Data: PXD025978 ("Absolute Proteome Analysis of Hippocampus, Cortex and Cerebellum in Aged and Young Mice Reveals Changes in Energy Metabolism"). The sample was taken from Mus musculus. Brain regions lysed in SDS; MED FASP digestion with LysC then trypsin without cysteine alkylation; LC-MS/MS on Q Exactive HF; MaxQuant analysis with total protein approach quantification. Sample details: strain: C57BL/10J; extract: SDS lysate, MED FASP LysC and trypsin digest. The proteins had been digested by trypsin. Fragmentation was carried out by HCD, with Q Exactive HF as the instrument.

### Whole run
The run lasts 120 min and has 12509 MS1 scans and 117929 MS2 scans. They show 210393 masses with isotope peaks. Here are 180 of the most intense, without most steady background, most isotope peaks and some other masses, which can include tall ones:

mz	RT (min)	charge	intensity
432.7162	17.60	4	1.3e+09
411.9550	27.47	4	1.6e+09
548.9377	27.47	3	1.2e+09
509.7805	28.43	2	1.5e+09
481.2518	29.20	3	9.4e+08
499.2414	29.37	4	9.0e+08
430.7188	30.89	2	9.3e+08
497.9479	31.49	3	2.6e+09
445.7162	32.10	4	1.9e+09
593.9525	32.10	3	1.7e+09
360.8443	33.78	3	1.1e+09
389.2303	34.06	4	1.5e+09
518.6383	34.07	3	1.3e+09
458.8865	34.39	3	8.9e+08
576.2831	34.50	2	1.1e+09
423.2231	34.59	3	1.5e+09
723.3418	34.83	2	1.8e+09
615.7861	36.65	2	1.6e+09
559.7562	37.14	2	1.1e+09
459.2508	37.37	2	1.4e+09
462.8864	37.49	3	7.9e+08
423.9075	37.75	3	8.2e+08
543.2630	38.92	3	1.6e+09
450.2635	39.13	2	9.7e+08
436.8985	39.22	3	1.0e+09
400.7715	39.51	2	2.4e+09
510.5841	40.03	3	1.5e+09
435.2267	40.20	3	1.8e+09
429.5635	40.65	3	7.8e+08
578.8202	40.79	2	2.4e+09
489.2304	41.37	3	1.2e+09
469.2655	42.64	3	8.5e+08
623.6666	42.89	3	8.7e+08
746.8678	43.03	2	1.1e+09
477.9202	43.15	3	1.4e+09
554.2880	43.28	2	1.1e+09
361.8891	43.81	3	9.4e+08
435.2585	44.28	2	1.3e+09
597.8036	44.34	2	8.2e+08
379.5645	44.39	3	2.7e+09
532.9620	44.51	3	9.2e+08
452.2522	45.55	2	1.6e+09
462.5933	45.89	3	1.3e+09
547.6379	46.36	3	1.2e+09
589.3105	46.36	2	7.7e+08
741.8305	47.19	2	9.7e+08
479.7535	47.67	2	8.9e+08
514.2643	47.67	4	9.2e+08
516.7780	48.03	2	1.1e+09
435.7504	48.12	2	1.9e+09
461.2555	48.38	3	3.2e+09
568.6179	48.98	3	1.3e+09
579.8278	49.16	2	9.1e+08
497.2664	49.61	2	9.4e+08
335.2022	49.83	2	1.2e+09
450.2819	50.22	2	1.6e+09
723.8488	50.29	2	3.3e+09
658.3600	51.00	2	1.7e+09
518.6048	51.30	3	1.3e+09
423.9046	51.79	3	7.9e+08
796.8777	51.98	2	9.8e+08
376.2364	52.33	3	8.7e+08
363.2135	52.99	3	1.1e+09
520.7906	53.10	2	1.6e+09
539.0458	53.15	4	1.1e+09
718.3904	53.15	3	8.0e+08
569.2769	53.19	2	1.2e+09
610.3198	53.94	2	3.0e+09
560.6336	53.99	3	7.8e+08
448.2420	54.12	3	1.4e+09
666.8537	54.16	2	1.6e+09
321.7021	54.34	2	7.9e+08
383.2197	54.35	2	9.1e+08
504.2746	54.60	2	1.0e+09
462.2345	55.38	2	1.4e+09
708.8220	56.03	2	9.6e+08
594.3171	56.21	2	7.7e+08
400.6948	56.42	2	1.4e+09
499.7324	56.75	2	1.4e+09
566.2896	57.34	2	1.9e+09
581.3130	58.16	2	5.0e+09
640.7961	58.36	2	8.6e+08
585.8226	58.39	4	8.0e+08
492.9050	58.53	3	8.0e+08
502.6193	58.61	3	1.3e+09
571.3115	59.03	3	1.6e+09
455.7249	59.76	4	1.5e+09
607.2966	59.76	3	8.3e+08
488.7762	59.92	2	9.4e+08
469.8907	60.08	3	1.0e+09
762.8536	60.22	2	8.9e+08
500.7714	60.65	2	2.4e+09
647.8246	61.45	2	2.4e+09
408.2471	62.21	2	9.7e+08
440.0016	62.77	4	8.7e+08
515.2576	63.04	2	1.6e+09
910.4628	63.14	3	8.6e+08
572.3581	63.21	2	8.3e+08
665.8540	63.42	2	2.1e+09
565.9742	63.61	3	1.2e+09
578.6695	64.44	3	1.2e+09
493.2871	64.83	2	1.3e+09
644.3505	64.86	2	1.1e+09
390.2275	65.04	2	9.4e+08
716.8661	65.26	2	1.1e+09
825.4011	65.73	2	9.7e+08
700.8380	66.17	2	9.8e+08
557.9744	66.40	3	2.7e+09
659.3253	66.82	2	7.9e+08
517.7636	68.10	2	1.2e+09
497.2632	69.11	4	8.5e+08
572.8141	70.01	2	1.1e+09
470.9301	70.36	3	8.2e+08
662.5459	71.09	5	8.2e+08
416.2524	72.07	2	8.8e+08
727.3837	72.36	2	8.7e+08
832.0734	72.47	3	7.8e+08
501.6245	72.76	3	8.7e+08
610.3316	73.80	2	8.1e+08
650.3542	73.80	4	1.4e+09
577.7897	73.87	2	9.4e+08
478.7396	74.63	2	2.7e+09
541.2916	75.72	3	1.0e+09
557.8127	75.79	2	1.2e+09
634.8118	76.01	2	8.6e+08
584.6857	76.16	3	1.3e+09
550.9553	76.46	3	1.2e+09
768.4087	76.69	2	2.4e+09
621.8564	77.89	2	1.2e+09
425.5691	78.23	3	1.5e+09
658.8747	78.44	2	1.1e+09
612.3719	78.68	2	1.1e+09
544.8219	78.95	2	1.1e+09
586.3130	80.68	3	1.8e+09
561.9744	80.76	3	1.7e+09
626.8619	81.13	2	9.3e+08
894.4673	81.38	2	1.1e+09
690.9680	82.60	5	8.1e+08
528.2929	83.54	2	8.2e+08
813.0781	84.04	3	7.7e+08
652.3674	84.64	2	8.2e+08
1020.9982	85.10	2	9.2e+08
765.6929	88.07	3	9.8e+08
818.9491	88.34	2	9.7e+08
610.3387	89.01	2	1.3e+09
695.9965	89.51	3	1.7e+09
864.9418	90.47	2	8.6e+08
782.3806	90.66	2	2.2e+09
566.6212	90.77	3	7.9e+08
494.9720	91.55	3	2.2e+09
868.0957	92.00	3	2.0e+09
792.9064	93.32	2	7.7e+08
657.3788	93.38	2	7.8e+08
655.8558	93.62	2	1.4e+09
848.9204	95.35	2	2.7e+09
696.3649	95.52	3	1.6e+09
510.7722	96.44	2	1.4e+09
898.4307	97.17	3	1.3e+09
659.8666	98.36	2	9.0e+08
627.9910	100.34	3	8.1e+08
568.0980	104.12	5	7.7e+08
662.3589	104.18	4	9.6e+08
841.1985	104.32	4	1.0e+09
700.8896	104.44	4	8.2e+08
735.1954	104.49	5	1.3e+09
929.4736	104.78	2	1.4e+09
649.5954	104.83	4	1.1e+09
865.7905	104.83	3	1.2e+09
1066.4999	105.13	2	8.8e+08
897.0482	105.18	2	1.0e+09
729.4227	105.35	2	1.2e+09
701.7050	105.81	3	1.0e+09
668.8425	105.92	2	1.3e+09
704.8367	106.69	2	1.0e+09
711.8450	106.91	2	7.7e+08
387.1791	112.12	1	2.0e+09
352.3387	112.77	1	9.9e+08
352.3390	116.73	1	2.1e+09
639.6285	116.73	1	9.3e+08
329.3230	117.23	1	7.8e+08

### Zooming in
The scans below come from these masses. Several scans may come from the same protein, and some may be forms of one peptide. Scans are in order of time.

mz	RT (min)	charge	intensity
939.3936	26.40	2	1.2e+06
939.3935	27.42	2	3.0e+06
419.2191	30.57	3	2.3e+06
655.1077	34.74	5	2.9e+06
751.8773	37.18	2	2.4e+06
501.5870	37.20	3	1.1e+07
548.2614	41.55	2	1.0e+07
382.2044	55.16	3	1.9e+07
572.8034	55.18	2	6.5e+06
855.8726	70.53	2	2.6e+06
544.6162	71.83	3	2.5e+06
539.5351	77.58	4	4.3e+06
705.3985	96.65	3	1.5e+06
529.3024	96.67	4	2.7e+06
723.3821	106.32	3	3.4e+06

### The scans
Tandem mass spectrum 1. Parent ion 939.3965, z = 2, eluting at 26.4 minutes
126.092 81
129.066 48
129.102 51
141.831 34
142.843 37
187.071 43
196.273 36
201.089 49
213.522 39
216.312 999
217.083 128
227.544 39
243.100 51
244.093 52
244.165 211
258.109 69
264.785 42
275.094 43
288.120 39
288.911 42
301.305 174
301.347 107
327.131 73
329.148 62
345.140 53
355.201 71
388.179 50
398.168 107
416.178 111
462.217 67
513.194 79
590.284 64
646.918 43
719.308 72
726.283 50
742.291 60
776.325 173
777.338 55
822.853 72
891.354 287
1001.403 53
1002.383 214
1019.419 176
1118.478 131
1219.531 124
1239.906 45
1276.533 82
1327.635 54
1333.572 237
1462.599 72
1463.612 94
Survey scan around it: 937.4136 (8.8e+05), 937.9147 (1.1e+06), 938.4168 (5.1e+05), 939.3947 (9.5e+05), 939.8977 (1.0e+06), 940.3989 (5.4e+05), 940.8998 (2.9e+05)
Assigned peaks: y2 +PK (244.165), y6 (719.308), y7 +G (776.325), y8 +N[Deamidated] (891.354), y9 +Q (1019.419), y10 +V (1118.478), y11 +T (1219.531), y12 +G (1276.533), y13 +G (1333.572), y14 +E (1462.599), b2 +SE (217.083), b3 +A (288.120), b4 +G (345.140), b5 +A (416.178), y1-H2O (129.102), y3-H2O (355.201), y9-H2O (1001.403), y9-NH3 (1002.383), y17-NH3 2+ (822.853), b4-H2O (327.131), b5-H2O (398.168), b9-H2O (742.291), int(AG) (129.066), int(EG) (187.071), int(EA) (201.089), int(QN[Deamidated]) (244.093), int(EAG) (258.109), int(EAGA) (329.148), y14 isotope (1463.612)
Best candidate: SEAGAEGGTVQN[Deamidated]GCQDEPK 99%

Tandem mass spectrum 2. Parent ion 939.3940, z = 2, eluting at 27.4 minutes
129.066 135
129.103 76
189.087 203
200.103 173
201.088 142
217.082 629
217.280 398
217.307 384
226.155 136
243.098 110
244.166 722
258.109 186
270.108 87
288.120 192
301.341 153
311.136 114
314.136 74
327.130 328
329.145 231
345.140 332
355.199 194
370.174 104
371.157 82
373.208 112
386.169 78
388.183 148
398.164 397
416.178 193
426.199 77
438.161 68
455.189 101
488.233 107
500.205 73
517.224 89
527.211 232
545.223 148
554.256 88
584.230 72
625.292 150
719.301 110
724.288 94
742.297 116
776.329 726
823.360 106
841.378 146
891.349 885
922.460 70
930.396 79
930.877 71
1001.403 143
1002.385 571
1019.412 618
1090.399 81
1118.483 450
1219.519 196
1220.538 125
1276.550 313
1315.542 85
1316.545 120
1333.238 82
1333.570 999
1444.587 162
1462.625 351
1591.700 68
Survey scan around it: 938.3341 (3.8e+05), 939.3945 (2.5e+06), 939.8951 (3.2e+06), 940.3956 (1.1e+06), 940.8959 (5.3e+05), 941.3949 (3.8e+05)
Same precursor as scan 1. The peaks in common include scan 1's y7, y8, y9, y10, y11, y12, y13 and y14.
Assigned peaks: y2 +PK (244.166), y3 +E (373.208), y4 +D (488.233), y6 +CQ (719.301), y7 +G (776.329), y8 +N[Deamidated] (891.349), y9 +Q (1019.412), y10 +V (1118.483), y11 +T (1219.519), y12 +G (1276.550), y13 +G (1333.570), y14 +E (1462.625), b2 +SE (217.082), b3 +A (288.120), b4 +G (345.140), b5 +A (416.178), b6 +E (545.223), y1-H2O (129.103), y2-H2O (226.155), y3-H2O (355.199), y9-H2O (1001.403), y9-NH3 (1002.385), y13-H2O (1315.542), y13-NH3 (1316.545), y14-H2O (1444.587), b3-H2O (270.108), b4-H2O (327.130), b5-H2O (398.164), b6-H2O (527.211), b7-H2O (584.230), b9-H2O (742.297), b10-H2O (841.378), a2 (189.087), a5 (388.183), a6 (517.224), precursor-H2O 2+ (930.396), precursor-NH3 2+ (930.877), int(AG) (129.066), int(AGA) (200.103), int(EA) (201.088), int(EAG) (258.109), int(EAGA) (329.145)
Best candidate: SEAGAEGGTVQN[Deamidated]GCQDEPK 99%

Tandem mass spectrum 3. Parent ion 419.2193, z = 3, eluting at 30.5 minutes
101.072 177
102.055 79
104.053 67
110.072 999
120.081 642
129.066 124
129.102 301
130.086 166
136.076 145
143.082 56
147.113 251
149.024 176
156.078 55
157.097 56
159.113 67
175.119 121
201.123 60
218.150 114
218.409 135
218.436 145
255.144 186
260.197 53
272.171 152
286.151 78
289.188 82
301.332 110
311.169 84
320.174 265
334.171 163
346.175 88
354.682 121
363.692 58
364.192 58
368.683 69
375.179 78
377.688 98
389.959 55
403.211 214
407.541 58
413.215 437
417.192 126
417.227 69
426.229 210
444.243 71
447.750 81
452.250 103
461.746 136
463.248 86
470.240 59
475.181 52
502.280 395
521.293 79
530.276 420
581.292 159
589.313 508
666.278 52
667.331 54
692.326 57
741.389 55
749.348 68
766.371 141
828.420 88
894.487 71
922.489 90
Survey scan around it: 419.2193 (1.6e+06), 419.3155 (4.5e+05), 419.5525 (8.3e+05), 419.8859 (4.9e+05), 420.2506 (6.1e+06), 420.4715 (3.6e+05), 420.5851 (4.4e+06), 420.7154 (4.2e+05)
Assigned peaks: y1 +R (175.119), y2 +P (272.171), y3 +M (403.211), y4 +V (502.280), y5 +S (589.313), y6 2+ +H (363.692), b2 +ER (286.151), b3 +M (417.192), b4 +I (530.276), b5 +H (667.331), b5 2+ (334.171), b6 2+ +S (377.688), y2-NH3 (255.144), y6-H2O 2+ (354.682), b6-H2O 2+ (368.683), a1 (102.055), precursor-H2O 3+ (413.215), imm. M (104.053), imm. H (110.072)
Best candidate: ERMIHSVMPR 99%
Likely interfering peptide: VQRHVSSGAFPPSTNEHLK (5+, m/z 419.02): y1 (147.113), y2 (260.197), b4 (521.293), y6 (741.389), y7 (828.420), b9 (922.489)

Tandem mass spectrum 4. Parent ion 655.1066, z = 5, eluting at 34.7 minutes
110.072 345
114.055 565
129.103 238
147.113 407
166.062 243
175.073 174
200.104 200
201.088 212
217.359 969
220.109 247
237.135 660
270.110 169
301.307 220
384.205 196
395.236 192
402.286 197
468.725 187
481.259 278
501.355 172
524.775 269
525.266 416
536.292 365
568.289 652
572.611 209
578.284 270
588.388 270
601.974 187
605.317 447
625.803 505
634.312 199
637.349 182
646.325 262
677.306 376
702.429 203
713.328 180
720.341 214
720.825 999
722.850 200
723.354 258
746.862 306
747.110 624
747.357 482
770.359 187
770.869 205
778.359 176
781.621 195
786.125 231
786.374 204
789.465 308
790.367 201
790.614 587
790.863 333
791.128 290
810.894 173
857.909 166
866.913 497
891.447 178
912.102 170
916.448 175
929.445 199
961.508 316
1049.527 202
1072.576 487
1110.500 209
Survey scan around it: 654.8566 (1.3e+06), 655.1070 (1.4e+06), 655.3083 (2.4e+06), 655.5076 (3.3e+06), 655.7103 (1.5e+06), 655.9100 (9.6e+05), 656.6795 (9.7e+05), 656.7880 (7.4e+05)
Assigned peaks: y1 +K (147.113), y3 +RV (402.286), y4 +V (501.355), y5 +S (588.388), y6 +N (702.429), y7 +S (789.465), y7 2+ (395.236), y9 +GD (961.508), y9 2+ (481.259), y10 2+ +S (524.775), y11 2+ +S (568.289), y12 2+ +D (625.803), y13 2+ +C (677.306), y14 2+ +S (720.825), y15 2+ +V (770.359), b1 +[Acetyl]-A (114.055), b2 +S (201.088), b7 (778.359), b8 +L (891.447), b15 2+ (866.913), b15 3+ (578.284), b16 2+ +V (916.448), y1-H2O (129.103), b3-H2O (270.110), b15-H2O 2+ (857.909), int(SS) (175.073), imm. H (110.072)
Best candidate: [Acetyl]-ASSPHQQLLHHHSTEVSCDSSGDSNSVRVK 99%

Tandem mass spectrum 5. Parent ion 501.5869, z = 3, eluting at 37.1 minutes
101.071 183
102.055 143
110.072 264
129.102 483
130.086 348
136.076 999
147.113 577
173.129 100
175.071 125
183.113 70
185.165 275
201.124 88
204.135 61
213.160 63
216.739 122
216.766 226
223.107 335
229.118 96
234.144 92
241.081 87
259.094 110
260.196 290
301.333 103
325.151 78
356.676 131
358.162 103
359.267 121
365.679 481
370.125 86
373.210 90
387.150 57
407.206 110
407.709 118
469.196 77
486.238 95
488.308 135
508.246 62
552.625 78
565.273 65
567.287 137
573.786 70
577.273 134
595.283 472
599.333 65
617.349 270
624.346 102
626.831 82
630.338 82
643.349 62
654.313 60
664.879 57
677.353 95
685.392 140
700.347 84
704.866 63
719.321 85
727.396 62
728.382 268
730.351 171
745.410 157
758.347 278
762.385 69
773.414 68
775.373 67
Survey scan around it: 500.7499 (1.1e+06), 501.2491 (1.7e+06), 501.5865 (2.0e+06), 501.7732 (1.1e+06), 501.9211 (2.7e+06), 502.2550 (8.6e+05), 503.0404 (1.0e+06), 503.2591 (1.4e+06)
Assigned peaks: y1 +K (147.113), y2 +I (260.196), y3 +V (359.267), y4 +E (488.308), y5 +E (617.349), y6 +Q (745.410), y6 2+ (373.210), y10 2+ (626.831), b3 +SYR (407.206), b4 +T (508.246), b5 +S (595.283), b6 +Y (758.347), y1-H2O (129.102), y1-NH3 (130.086), y5-H2O (599.333), y6-H2O (727.396), y6-NH3 (728.382), b5-H2O (577.273), a2 (223.107), a5 (567.287), a6 (730.351), int(VI-CO) (185.165), int(EV-CO) (201.124), int(VI) (213.160), int(EV) (229.118), int(EE-H2O) (241.081), int(EE) (259.094), int(EEV) (358.162), int(QEE) (387.150), imm. Q (101.071), imm. E (102.055), imm. Y (136.076)
Best candidate: SYRTSYQEEVIK 99%

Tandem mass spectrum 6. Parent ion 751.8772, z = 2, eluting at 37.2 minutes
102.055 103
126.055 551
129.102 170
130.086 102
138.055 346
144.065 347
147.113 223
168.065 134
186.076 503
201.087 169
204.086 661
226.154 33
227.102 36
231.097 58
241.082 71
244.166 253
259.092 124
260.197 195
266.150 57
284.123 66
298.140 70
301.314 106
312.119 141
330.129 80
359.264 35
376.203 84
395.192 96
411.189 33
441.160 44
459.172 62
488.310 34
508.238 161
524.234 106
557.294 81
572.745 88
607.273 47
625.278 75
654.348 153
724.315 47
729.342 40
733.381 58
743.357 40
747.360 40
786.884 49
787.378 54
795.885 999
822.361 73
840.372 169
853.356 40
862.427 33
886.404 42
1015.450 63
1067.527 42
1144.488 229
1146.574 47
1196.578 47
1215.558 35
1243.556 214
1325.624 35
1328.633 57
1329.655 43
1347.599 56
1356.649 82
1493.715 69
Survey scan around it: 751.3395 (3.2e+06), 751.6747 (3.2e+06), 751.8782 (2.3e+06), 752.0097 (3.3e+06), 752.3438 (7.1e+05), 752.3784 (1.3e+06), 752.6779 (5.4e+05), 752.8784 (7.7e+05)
Same neutral mass as scan 5, in a different charge state and at about the same time. Recurring here: that scan's y1, y2, y3 and y4.
Assigned peaks: y1 +K (147.113), y2 +I (260.197), y3 +V (359.264), y4 +E (488.310), b7 (886.404), b8 +E (1015.450), b9 +E (1144.488), b9 2+ (572.745), b10 +V (1243.556), b11 +I (1356.649), y1-H2O (129.102), y1-NH3 (130.086), a10 (1215.558), precursor-NH3 2+ (743.357), imm. E (102.055)
Best candidate: SYRTSYQEEVIK 90%

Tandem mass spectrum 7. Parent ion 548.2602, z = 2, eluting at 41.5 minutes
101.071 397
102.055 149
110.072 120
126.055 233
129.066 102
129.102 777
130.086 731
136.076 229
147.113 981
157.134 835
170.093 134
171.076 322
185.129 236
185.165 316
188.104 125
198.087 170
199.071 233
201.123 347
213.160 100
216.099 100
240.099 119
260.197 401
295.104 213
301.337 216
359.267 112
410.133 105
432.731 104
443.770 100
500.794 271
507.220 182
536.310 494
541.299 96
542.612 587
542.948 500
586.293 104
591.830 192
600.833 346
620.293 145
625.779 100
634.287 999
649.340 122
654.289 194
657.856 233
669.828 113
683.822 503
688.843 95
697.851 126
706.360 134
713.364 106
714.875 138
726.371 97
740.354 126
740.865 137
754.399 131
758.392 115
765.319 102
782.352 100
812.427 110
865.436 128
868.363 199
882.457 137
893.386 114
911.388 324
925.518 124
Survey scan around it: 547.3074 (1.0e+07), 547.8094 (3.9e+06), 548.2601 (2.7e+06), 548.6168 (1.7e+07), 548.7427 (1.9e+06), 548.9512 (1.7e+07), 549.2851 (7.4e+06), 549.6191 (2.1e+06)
Assigned peaks: y1 +K (147.113), y4 +CQE (507.220), y5 +F (654.289), y6 +Q (782.352), y7 +E (911.388), b2 +AI (185.129), y1-H2O (129.102), y1-NH3 (130.086), y6-NH3 (765.319), y7-H2O (893.386), a2 (157.134), imm. Q (101.071), imm. E (102.055)
Best candidate: AIEQFCQEK 99%

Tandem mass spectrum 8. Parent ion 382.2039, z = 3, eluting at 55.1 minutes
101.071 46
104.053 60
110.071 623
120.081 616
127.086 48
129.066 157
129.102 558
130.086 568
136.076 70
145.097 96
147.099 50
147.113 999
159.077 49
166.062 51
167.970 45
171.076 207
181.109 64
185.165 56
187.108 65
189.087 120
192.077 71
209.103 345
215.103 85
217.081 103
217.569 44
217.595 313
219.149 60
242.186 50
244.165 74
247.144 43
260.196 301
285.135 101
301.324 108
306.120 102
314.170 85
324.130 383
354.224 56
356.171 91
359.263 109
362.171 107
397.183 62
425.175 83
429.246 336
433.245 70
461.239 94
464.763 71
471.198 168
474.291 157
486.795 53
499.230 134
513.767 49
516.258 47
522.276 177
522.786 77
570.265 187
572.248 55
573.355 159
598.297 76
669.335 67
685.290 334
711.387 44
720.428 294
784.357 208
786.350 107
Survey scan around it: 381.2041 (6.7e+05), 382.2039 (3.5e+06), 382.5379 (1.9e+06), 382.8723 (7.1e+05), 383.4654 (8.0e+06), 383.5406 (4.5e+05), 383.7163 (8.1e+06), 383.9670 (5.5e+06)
Assigned peaks: y1 +K (147.113), y2 +I (260.196), y3 +V (359.263), y4 +D (474.291), y5 +V (573.355), y6 +F (720.428), y7 2+ +H (429.246), y8 2+ +A (464.763), y9 2+ +D (522.276), b2 +TD (217.081), b4 +AH (425.175), b5 +F (572.248), b7 +VD (786.350), y1-H2O (129.102), y1-NH3 (130.086), y2-H2O (242.186), y9-NH3 2+ (513.767), a2 (189.087), a4 (397.183), int(AH-CO) (181.109), int(VD-CO) (187.108), int(AH) (209.103), int(VD) (215.103), int(FV-CO) (219.149), int(FV) (247.144), int(HF) (285.135), int(VDV) (314.170), int(DAH) (324.130), int(AHF) (356.171), int(FVD) (362.171), int(FVDV) (461.239), int(DAHF) (471.198), int(HFVD) (499.230), imm. H (110.071), imm. F (120.081)
Best candidate: TDAHFVDVIK 99%

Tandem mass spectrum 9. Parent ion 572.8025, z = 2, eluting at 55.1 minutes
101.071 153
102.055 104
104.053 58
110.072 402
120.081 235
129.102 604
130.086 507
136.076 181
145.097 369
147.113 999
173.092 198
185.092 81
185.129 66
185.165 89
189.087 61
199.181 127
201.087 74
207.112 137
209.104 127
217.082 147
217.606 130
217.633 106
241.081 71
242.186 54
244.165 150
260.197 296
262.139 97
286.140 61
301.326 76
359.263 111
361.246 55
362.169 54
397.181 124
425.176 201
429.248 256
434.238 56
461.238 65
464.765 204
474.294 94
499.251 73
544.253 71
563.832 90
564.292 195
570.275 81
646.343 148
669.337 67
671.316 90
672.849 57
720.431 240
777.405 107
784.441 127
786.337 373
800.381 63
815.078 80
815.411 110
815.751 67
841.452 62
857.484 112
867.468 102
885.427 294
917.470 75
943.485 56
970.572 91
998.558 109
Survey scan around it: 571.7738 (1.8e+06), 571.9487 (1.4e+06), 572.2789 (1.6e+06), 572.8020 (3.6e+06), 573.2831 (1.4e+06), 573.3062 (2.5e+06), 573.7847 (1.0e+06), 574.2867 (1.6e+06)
The same neutral mass as scan 8, at another charge and at about the same time. The peaks in common include that scan's b7, y1, y2, y3, y4, y6, y7 2+ and y8 2+.
Assigned peaks: y1 +K (147.113), y2 +I (260.197), y3 +V (359.263), y4 +D (474.294), y6 +FV (720.431), y7 +H (857.484), y7 2+ (429.248), y8 2+ +A (464.765), b2 +TD (217.082), b4 +AH (425.176), b6 +FV (671.316), b7 +D (786.337), y1-H2O (129.102), y1-NH3 (130.086), y2-H2O (242.186), a2 (189.087), a4 (397.181), precursor-NH3 2+ (564.292), int(AH) (209.104), int(FVD) (362.169), int(FVDV) (461.238), imm. H (110.072), imm. F (120.081)
Best candidate: TDAHFVDVIK 99%

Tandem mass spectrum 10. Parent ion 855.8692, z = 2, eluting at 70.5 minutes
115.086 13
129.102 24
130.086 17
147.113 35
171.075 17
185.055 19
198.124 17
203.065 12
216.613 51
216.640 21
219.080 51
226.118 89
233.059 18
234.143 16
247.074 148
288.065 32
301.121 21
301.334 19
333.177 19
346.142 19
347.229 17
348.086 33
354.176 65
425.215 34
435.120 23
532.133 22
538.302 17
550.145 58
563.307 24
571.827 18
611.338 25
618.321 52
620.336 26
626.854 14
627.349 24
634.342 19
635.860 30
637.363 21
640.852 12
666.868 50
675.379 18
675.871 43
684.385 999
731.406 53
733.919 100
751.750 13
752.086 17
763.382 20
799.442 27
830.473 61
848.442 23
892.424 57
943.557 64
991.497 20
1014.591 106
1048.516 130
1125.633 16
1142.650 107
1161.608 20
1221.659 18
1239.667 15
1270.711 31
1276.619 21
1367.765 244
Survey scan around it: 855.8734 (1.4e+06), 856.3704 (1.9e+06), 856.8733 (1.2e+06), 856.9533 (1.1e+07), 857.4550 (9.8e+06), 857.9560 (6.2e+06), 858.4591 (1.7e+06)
Assigned peaks: y1 +K (147.113), y2 +S (234.143), y3 +L (347.229), y5 +SE (563.307), y6 +A (634.342), y7 +E (763.382), y8 +E (892.424), y9 +V (991.497), y10 +G (1048.516), y11 +I (1161.608), y12 +D (1276.619), b2 +DS (203.065), b4 +CE (435.120), b5 +D (550.145), y1-H2O (129.102), y1-NH3 (130.086), b2-H2O (185.055), b3-H2O (288.065), b5-H2O (532.133)
Best candidate: DSCEDIGVEEASELSK 99%

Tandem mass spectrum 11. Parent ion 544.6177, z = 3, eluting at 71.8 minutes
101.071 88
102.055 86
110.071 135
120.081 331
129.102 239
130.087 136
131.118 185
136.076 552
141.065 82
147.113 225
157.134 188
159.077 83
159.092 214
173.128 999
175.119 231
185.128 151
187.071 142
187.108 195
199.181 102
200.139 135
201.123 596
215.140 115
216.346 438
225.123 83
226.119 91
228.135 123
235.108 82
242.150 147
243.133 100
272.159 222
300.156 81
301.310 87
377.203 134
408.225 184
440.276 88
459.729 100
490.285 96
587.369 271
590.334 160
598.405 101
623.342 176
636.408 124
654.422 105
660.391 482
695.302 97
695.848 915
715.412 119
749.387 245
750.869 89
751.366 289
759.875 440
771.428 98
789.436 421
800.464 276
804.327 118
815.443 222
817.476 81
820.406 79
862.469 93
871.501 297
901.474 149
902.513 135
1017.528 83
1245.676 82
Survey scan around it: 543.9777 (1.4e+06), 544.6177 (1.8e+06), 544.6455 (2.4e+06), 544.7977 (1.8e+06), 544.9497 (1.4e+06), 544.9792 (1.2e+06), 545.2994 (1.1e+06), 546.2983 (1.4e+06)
Assigned peaks: y1 +R (175.119), y4 +WLL (587.369), y11 2+ (695.848), y12 2+ +Q (759.875), b2 +IQ (242.150), y12-H2O 2+ (750.869), y12-NH3 2+ (751.366), b2-NH3 (225.123), b5-NH3 2+ (300.156), imm. Q (101.071), imm. W (159.092)
Best candidate: IQSMRDQADWLLR 90%
Likely interfering peptide: KLTPITYPQGLAMAK (3+, m/z 544.64): y1 (147.113), y6 (590.334), b6 (654.422), y8 (815.443), b7 (817.476)

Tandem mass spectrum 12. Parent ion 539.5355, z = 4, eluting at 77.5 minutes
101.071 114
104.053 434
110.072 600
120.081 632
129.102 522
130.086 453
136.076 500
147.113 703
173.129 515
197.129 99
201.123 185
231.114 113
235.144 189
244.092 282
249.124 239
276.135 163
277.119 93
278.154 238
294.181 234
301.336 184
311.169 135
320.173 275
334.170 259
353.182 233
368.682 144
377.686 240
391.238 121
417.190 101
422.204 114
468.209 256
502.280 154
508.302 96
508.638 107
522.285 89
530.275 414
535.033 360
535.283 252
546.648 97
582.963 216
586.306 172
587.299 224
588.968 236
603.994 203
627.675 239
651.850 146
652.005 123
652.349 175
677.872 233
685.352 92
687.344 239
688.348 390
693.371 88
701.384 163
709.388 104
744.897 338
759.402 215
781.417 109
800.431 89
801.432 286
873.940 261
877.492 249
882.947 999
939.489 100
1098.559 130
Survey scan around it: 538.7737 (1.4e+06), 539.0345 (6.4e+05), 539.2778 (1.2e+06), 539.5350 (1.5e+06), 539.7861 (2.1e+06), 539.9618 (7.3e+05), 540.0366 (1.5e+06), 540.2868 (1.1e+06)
Against scan 3, this peptide measures about 899.48 Da heavier. Shared peaks include that scan's b3, b4, b5 2+ and b6 2+.
Assigned peaks: y1 +K (147.113), y2 +M (278.154), y3 +L (391.238), y11 2+ (651.850), y12 2+ +V (701.384), y13 2+ +S (744.897), b3 +ERM (417.190), b4 +I (530.275), b5 2+ +H (334.170), b6 2+ +S (377.686), b15 2+ (882.947), b15 3+ (588.968), b16 2+ +L (939.489), y1-H2O (129.102), y1-NH3 (130.086), b6-H2O 2+ (368.682), b13-NH3 2+ (759.402), b15-H2O 2+ (873.940), a4 (502.280), precursor-H2O 4+ (535.033), precursor-NH3 4+ (535.283), int(VM) (231.114), imm. M (104.053), imm. H (110.072), y11 2+ isotope (652.349)
Best candidate: ERMIHSVMPRIIADDLMK 90%

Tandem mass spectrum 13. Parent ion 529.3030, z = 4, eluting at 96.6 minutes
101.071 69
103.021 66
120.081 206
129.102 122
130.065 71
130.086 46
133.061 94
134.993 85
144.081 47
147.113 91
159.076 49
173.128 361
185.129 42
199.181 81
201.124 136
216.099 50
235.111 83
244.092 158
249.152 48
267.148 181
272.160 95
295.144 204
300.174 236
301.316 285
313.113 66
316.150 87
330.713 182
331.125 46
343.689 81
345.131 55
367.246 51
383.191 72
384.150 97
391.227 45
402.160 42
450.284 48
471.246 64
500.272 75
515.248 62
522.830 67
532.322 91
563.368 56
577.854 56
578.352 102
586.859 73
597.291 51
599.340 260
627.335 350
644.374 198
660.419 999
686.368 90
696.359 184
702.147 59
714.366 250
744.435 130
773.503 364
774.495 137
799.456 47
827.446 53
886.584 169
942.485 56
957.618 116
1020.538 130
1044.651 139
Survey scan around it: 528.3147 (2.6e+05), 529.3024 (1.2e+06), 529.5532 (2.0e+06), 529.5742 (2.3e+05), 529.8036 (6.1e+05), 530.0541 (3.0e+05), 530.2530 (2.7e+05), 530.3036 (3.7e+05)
Assigned peaks: y1 +K (147.113), y3 +RF (450.284), y4 +L (563.368), y5 +P (660.419), y5 2+ (330.713), y6 +L (773.503), y7 +L (886.584), y8 +A (957.618), y9 +S (1044.651), y9 2+ (522.830), y10 2+ +Q (586.859), y11 2+ +D (644.374), y13 2+ +SL (744.435), b4 (471.246), b6 +GV (627.335), b7 +S (714.366), b8 +L (827.446), b9 +D (942.485), y1-H2O (129.102), y1-NH3 (130.086), y10-H2O 2+ (577.854), y10-NH3 2+ (578.352), b7-H2O (696.359), a6 (599.340), a7 (686.368), a8 (799.456), int(SA) (159.076), int(SL-CO) (173.128), int(AL) (185.129), int(SL) (201.124), int(QS) (216.099), int(DQ) (244.092), int(SAL) (272.160), int(DQS-H2O) (313.113), int(SLD) (316.150), int(DQS) (331.125), int(PLR) (367.246), int(DQSA) (402.160), imm. Q (101.071), imm. F (120.081)
Best candidate: GRWAGVSLDQSALLPLRFK 99%

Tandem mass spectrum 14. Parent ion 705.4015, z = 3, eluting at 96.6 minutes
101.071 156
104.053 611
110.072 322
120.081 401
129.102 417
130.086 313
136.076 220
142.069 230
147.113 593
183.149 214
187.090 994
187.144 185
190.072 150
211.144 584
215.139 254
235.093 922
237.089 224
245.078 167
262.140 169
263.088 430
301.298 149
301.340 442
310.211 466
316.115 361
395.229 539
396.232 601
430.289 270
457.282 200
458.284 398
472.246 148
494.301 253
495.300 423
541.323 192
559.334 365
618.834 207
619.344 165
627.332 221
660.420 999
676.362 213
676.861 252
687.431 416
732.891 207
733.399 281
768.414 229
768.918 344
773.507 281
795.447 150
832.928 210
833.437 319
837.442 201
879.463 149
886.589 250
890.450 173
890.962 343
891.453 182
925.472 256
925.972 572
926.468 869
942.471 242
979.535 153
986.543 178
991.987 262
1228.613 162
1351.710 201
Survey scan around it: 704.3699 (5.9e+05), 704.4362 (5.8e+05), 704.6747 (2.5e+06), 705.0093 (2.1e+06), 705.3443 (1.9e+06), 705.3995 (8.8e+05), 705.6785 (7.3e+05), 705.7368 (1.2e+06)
Same neutral mass as scan 13, in a different charge state and at about the same time. Recurring here: that scan's b6, b9, y1, y5, y6 and y7.
Assigned peaks: y1 +K (147.113), y5 (660.420), y6 +L (773.507), y7 +L (886.589), b6 (627.332), b9 +SLD (942.471), b12 +QSA (1228.613), y1-H2O (129.102), y1-NH3 (130.086), imm. Q (101.071), imm. F (120.081)
Best candidate: GRWAGVSLDQSALLPLRFK 90%

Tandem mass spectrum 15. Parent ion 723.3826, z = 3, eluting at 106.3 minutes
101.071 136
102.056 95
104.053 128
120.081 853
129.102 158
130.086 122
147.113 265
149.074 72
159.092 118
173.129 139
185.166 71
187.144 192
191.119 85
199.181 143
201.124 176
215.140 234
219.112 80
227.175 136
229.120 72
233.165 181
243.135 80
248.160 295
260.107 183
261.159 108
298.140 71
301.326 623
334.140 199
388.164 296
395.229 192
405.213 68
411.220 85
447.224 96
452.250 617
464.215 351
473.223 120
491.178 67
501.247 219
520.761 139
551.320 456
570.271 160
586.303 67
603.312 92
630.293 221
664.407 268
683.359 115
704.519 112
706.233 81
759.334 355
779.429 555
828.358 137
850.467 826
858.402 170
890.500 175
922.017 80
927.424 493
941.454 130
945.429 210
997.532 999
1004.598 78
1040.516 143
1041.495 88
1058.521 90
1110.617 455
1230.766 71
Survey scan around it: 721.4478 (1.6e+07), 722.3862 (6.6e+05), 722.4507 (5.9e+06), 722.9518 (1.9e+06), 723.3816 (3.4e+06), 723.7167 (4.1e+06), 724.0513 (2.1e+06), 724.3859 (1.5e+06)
Assigned peaks: y1 +K (147.113), y2 +T (248.160), y3 +F (395.229), y4 +G (452.250), y5 +V (551.320), y6 +I (664.407), y7 +D (779.429), y8 +A (850.467), y9 +F (997.532), y10 +L (1110.617), b2 +MQ (260.107), b3 +Q (388.164), b4 +I (501.247), b5 +E (630.293), b6 +E (759.334), b7 +V (858.402), b8 +S (945.429), b9 +I (1058.521), y1-H2O (129.102), y1-NH3 (130.086), b8-H2O (927.424), b9-H2O (1040.516), b9-NH3 (1041.495), int(SI-CO) (173.129), int(FA-CO) (191.119), int(IL-CO) (199.181), int(SI) (201.124), int(IE-CO) (215.140), int(FA) (219.112), int(IL) (227.175), int(EV) (229.120), int(LF-CO) (233.165), int(IE) (243.135), int(LF) (261.159), int(FAD) (334.140), int(VGFT) (405.213), int(LFAD) (447.224), imm. Q (101.071), imm. E (102.056), imm. M (104.053), imm. F (120.081)
Best candidate: MQQIEEVSILFADIVGFTK 99%

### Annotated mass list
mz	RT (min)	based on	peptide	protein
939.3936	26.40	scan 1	SEAGAEGGTVQN[Deamidated]GCQDEPK	Adcy9
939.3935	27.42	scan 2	SEAGAEGGTVQN[Deamidated]GCQDEPK	Adcy9
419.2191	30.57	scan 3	ERMIHSVMPR	Adcy9
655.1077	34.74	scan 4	[Acetyl]-ASSPHQQLLHHHSTEVSCDSSGDSNSVRVK	Adcy9
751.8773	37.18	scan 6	SYRTSYQEEVIK	Adcy9
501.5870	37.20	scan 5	SYRTSYQEEVIK	Adcy9
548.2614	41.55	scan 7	AIEQFCQEK	Adcy9
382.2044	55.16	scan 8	TDAHFVDVIK	Adcy9
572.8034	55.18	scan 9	TDAHFVDVIK	Adcy9
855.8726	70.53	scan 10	DSCEDIGVEEASELSK	Adcy9
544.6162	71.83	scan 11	IQSMRDQADWLLR	Adcy9
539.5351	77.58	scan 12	ERMIHSVMPRIIADDLMK	Adcy9
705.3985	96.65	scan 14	GRWAGVSLDQSALLPLRFK	Adcy9
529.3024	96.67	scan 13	GRWAGVSLDQSALLPLRFK	Adcy9
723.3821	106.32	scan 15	MQQIEEVSILFADIVGFTK	Adcy9

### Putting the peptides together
- Scans 1, 2, 3, 4, 5, 6, 7, 8, 9, 10, 11, 12, 13, 14 and 15: 11 peptides of Adenylate cyclase type 9 (Adcy9, P51830). These scans cover residues 2-31, 331-348, 387-405, 472-480, 641-659, 700-718, 724-733, 762-773, 1021-1033 and 1331-1346 of its 1353 residues.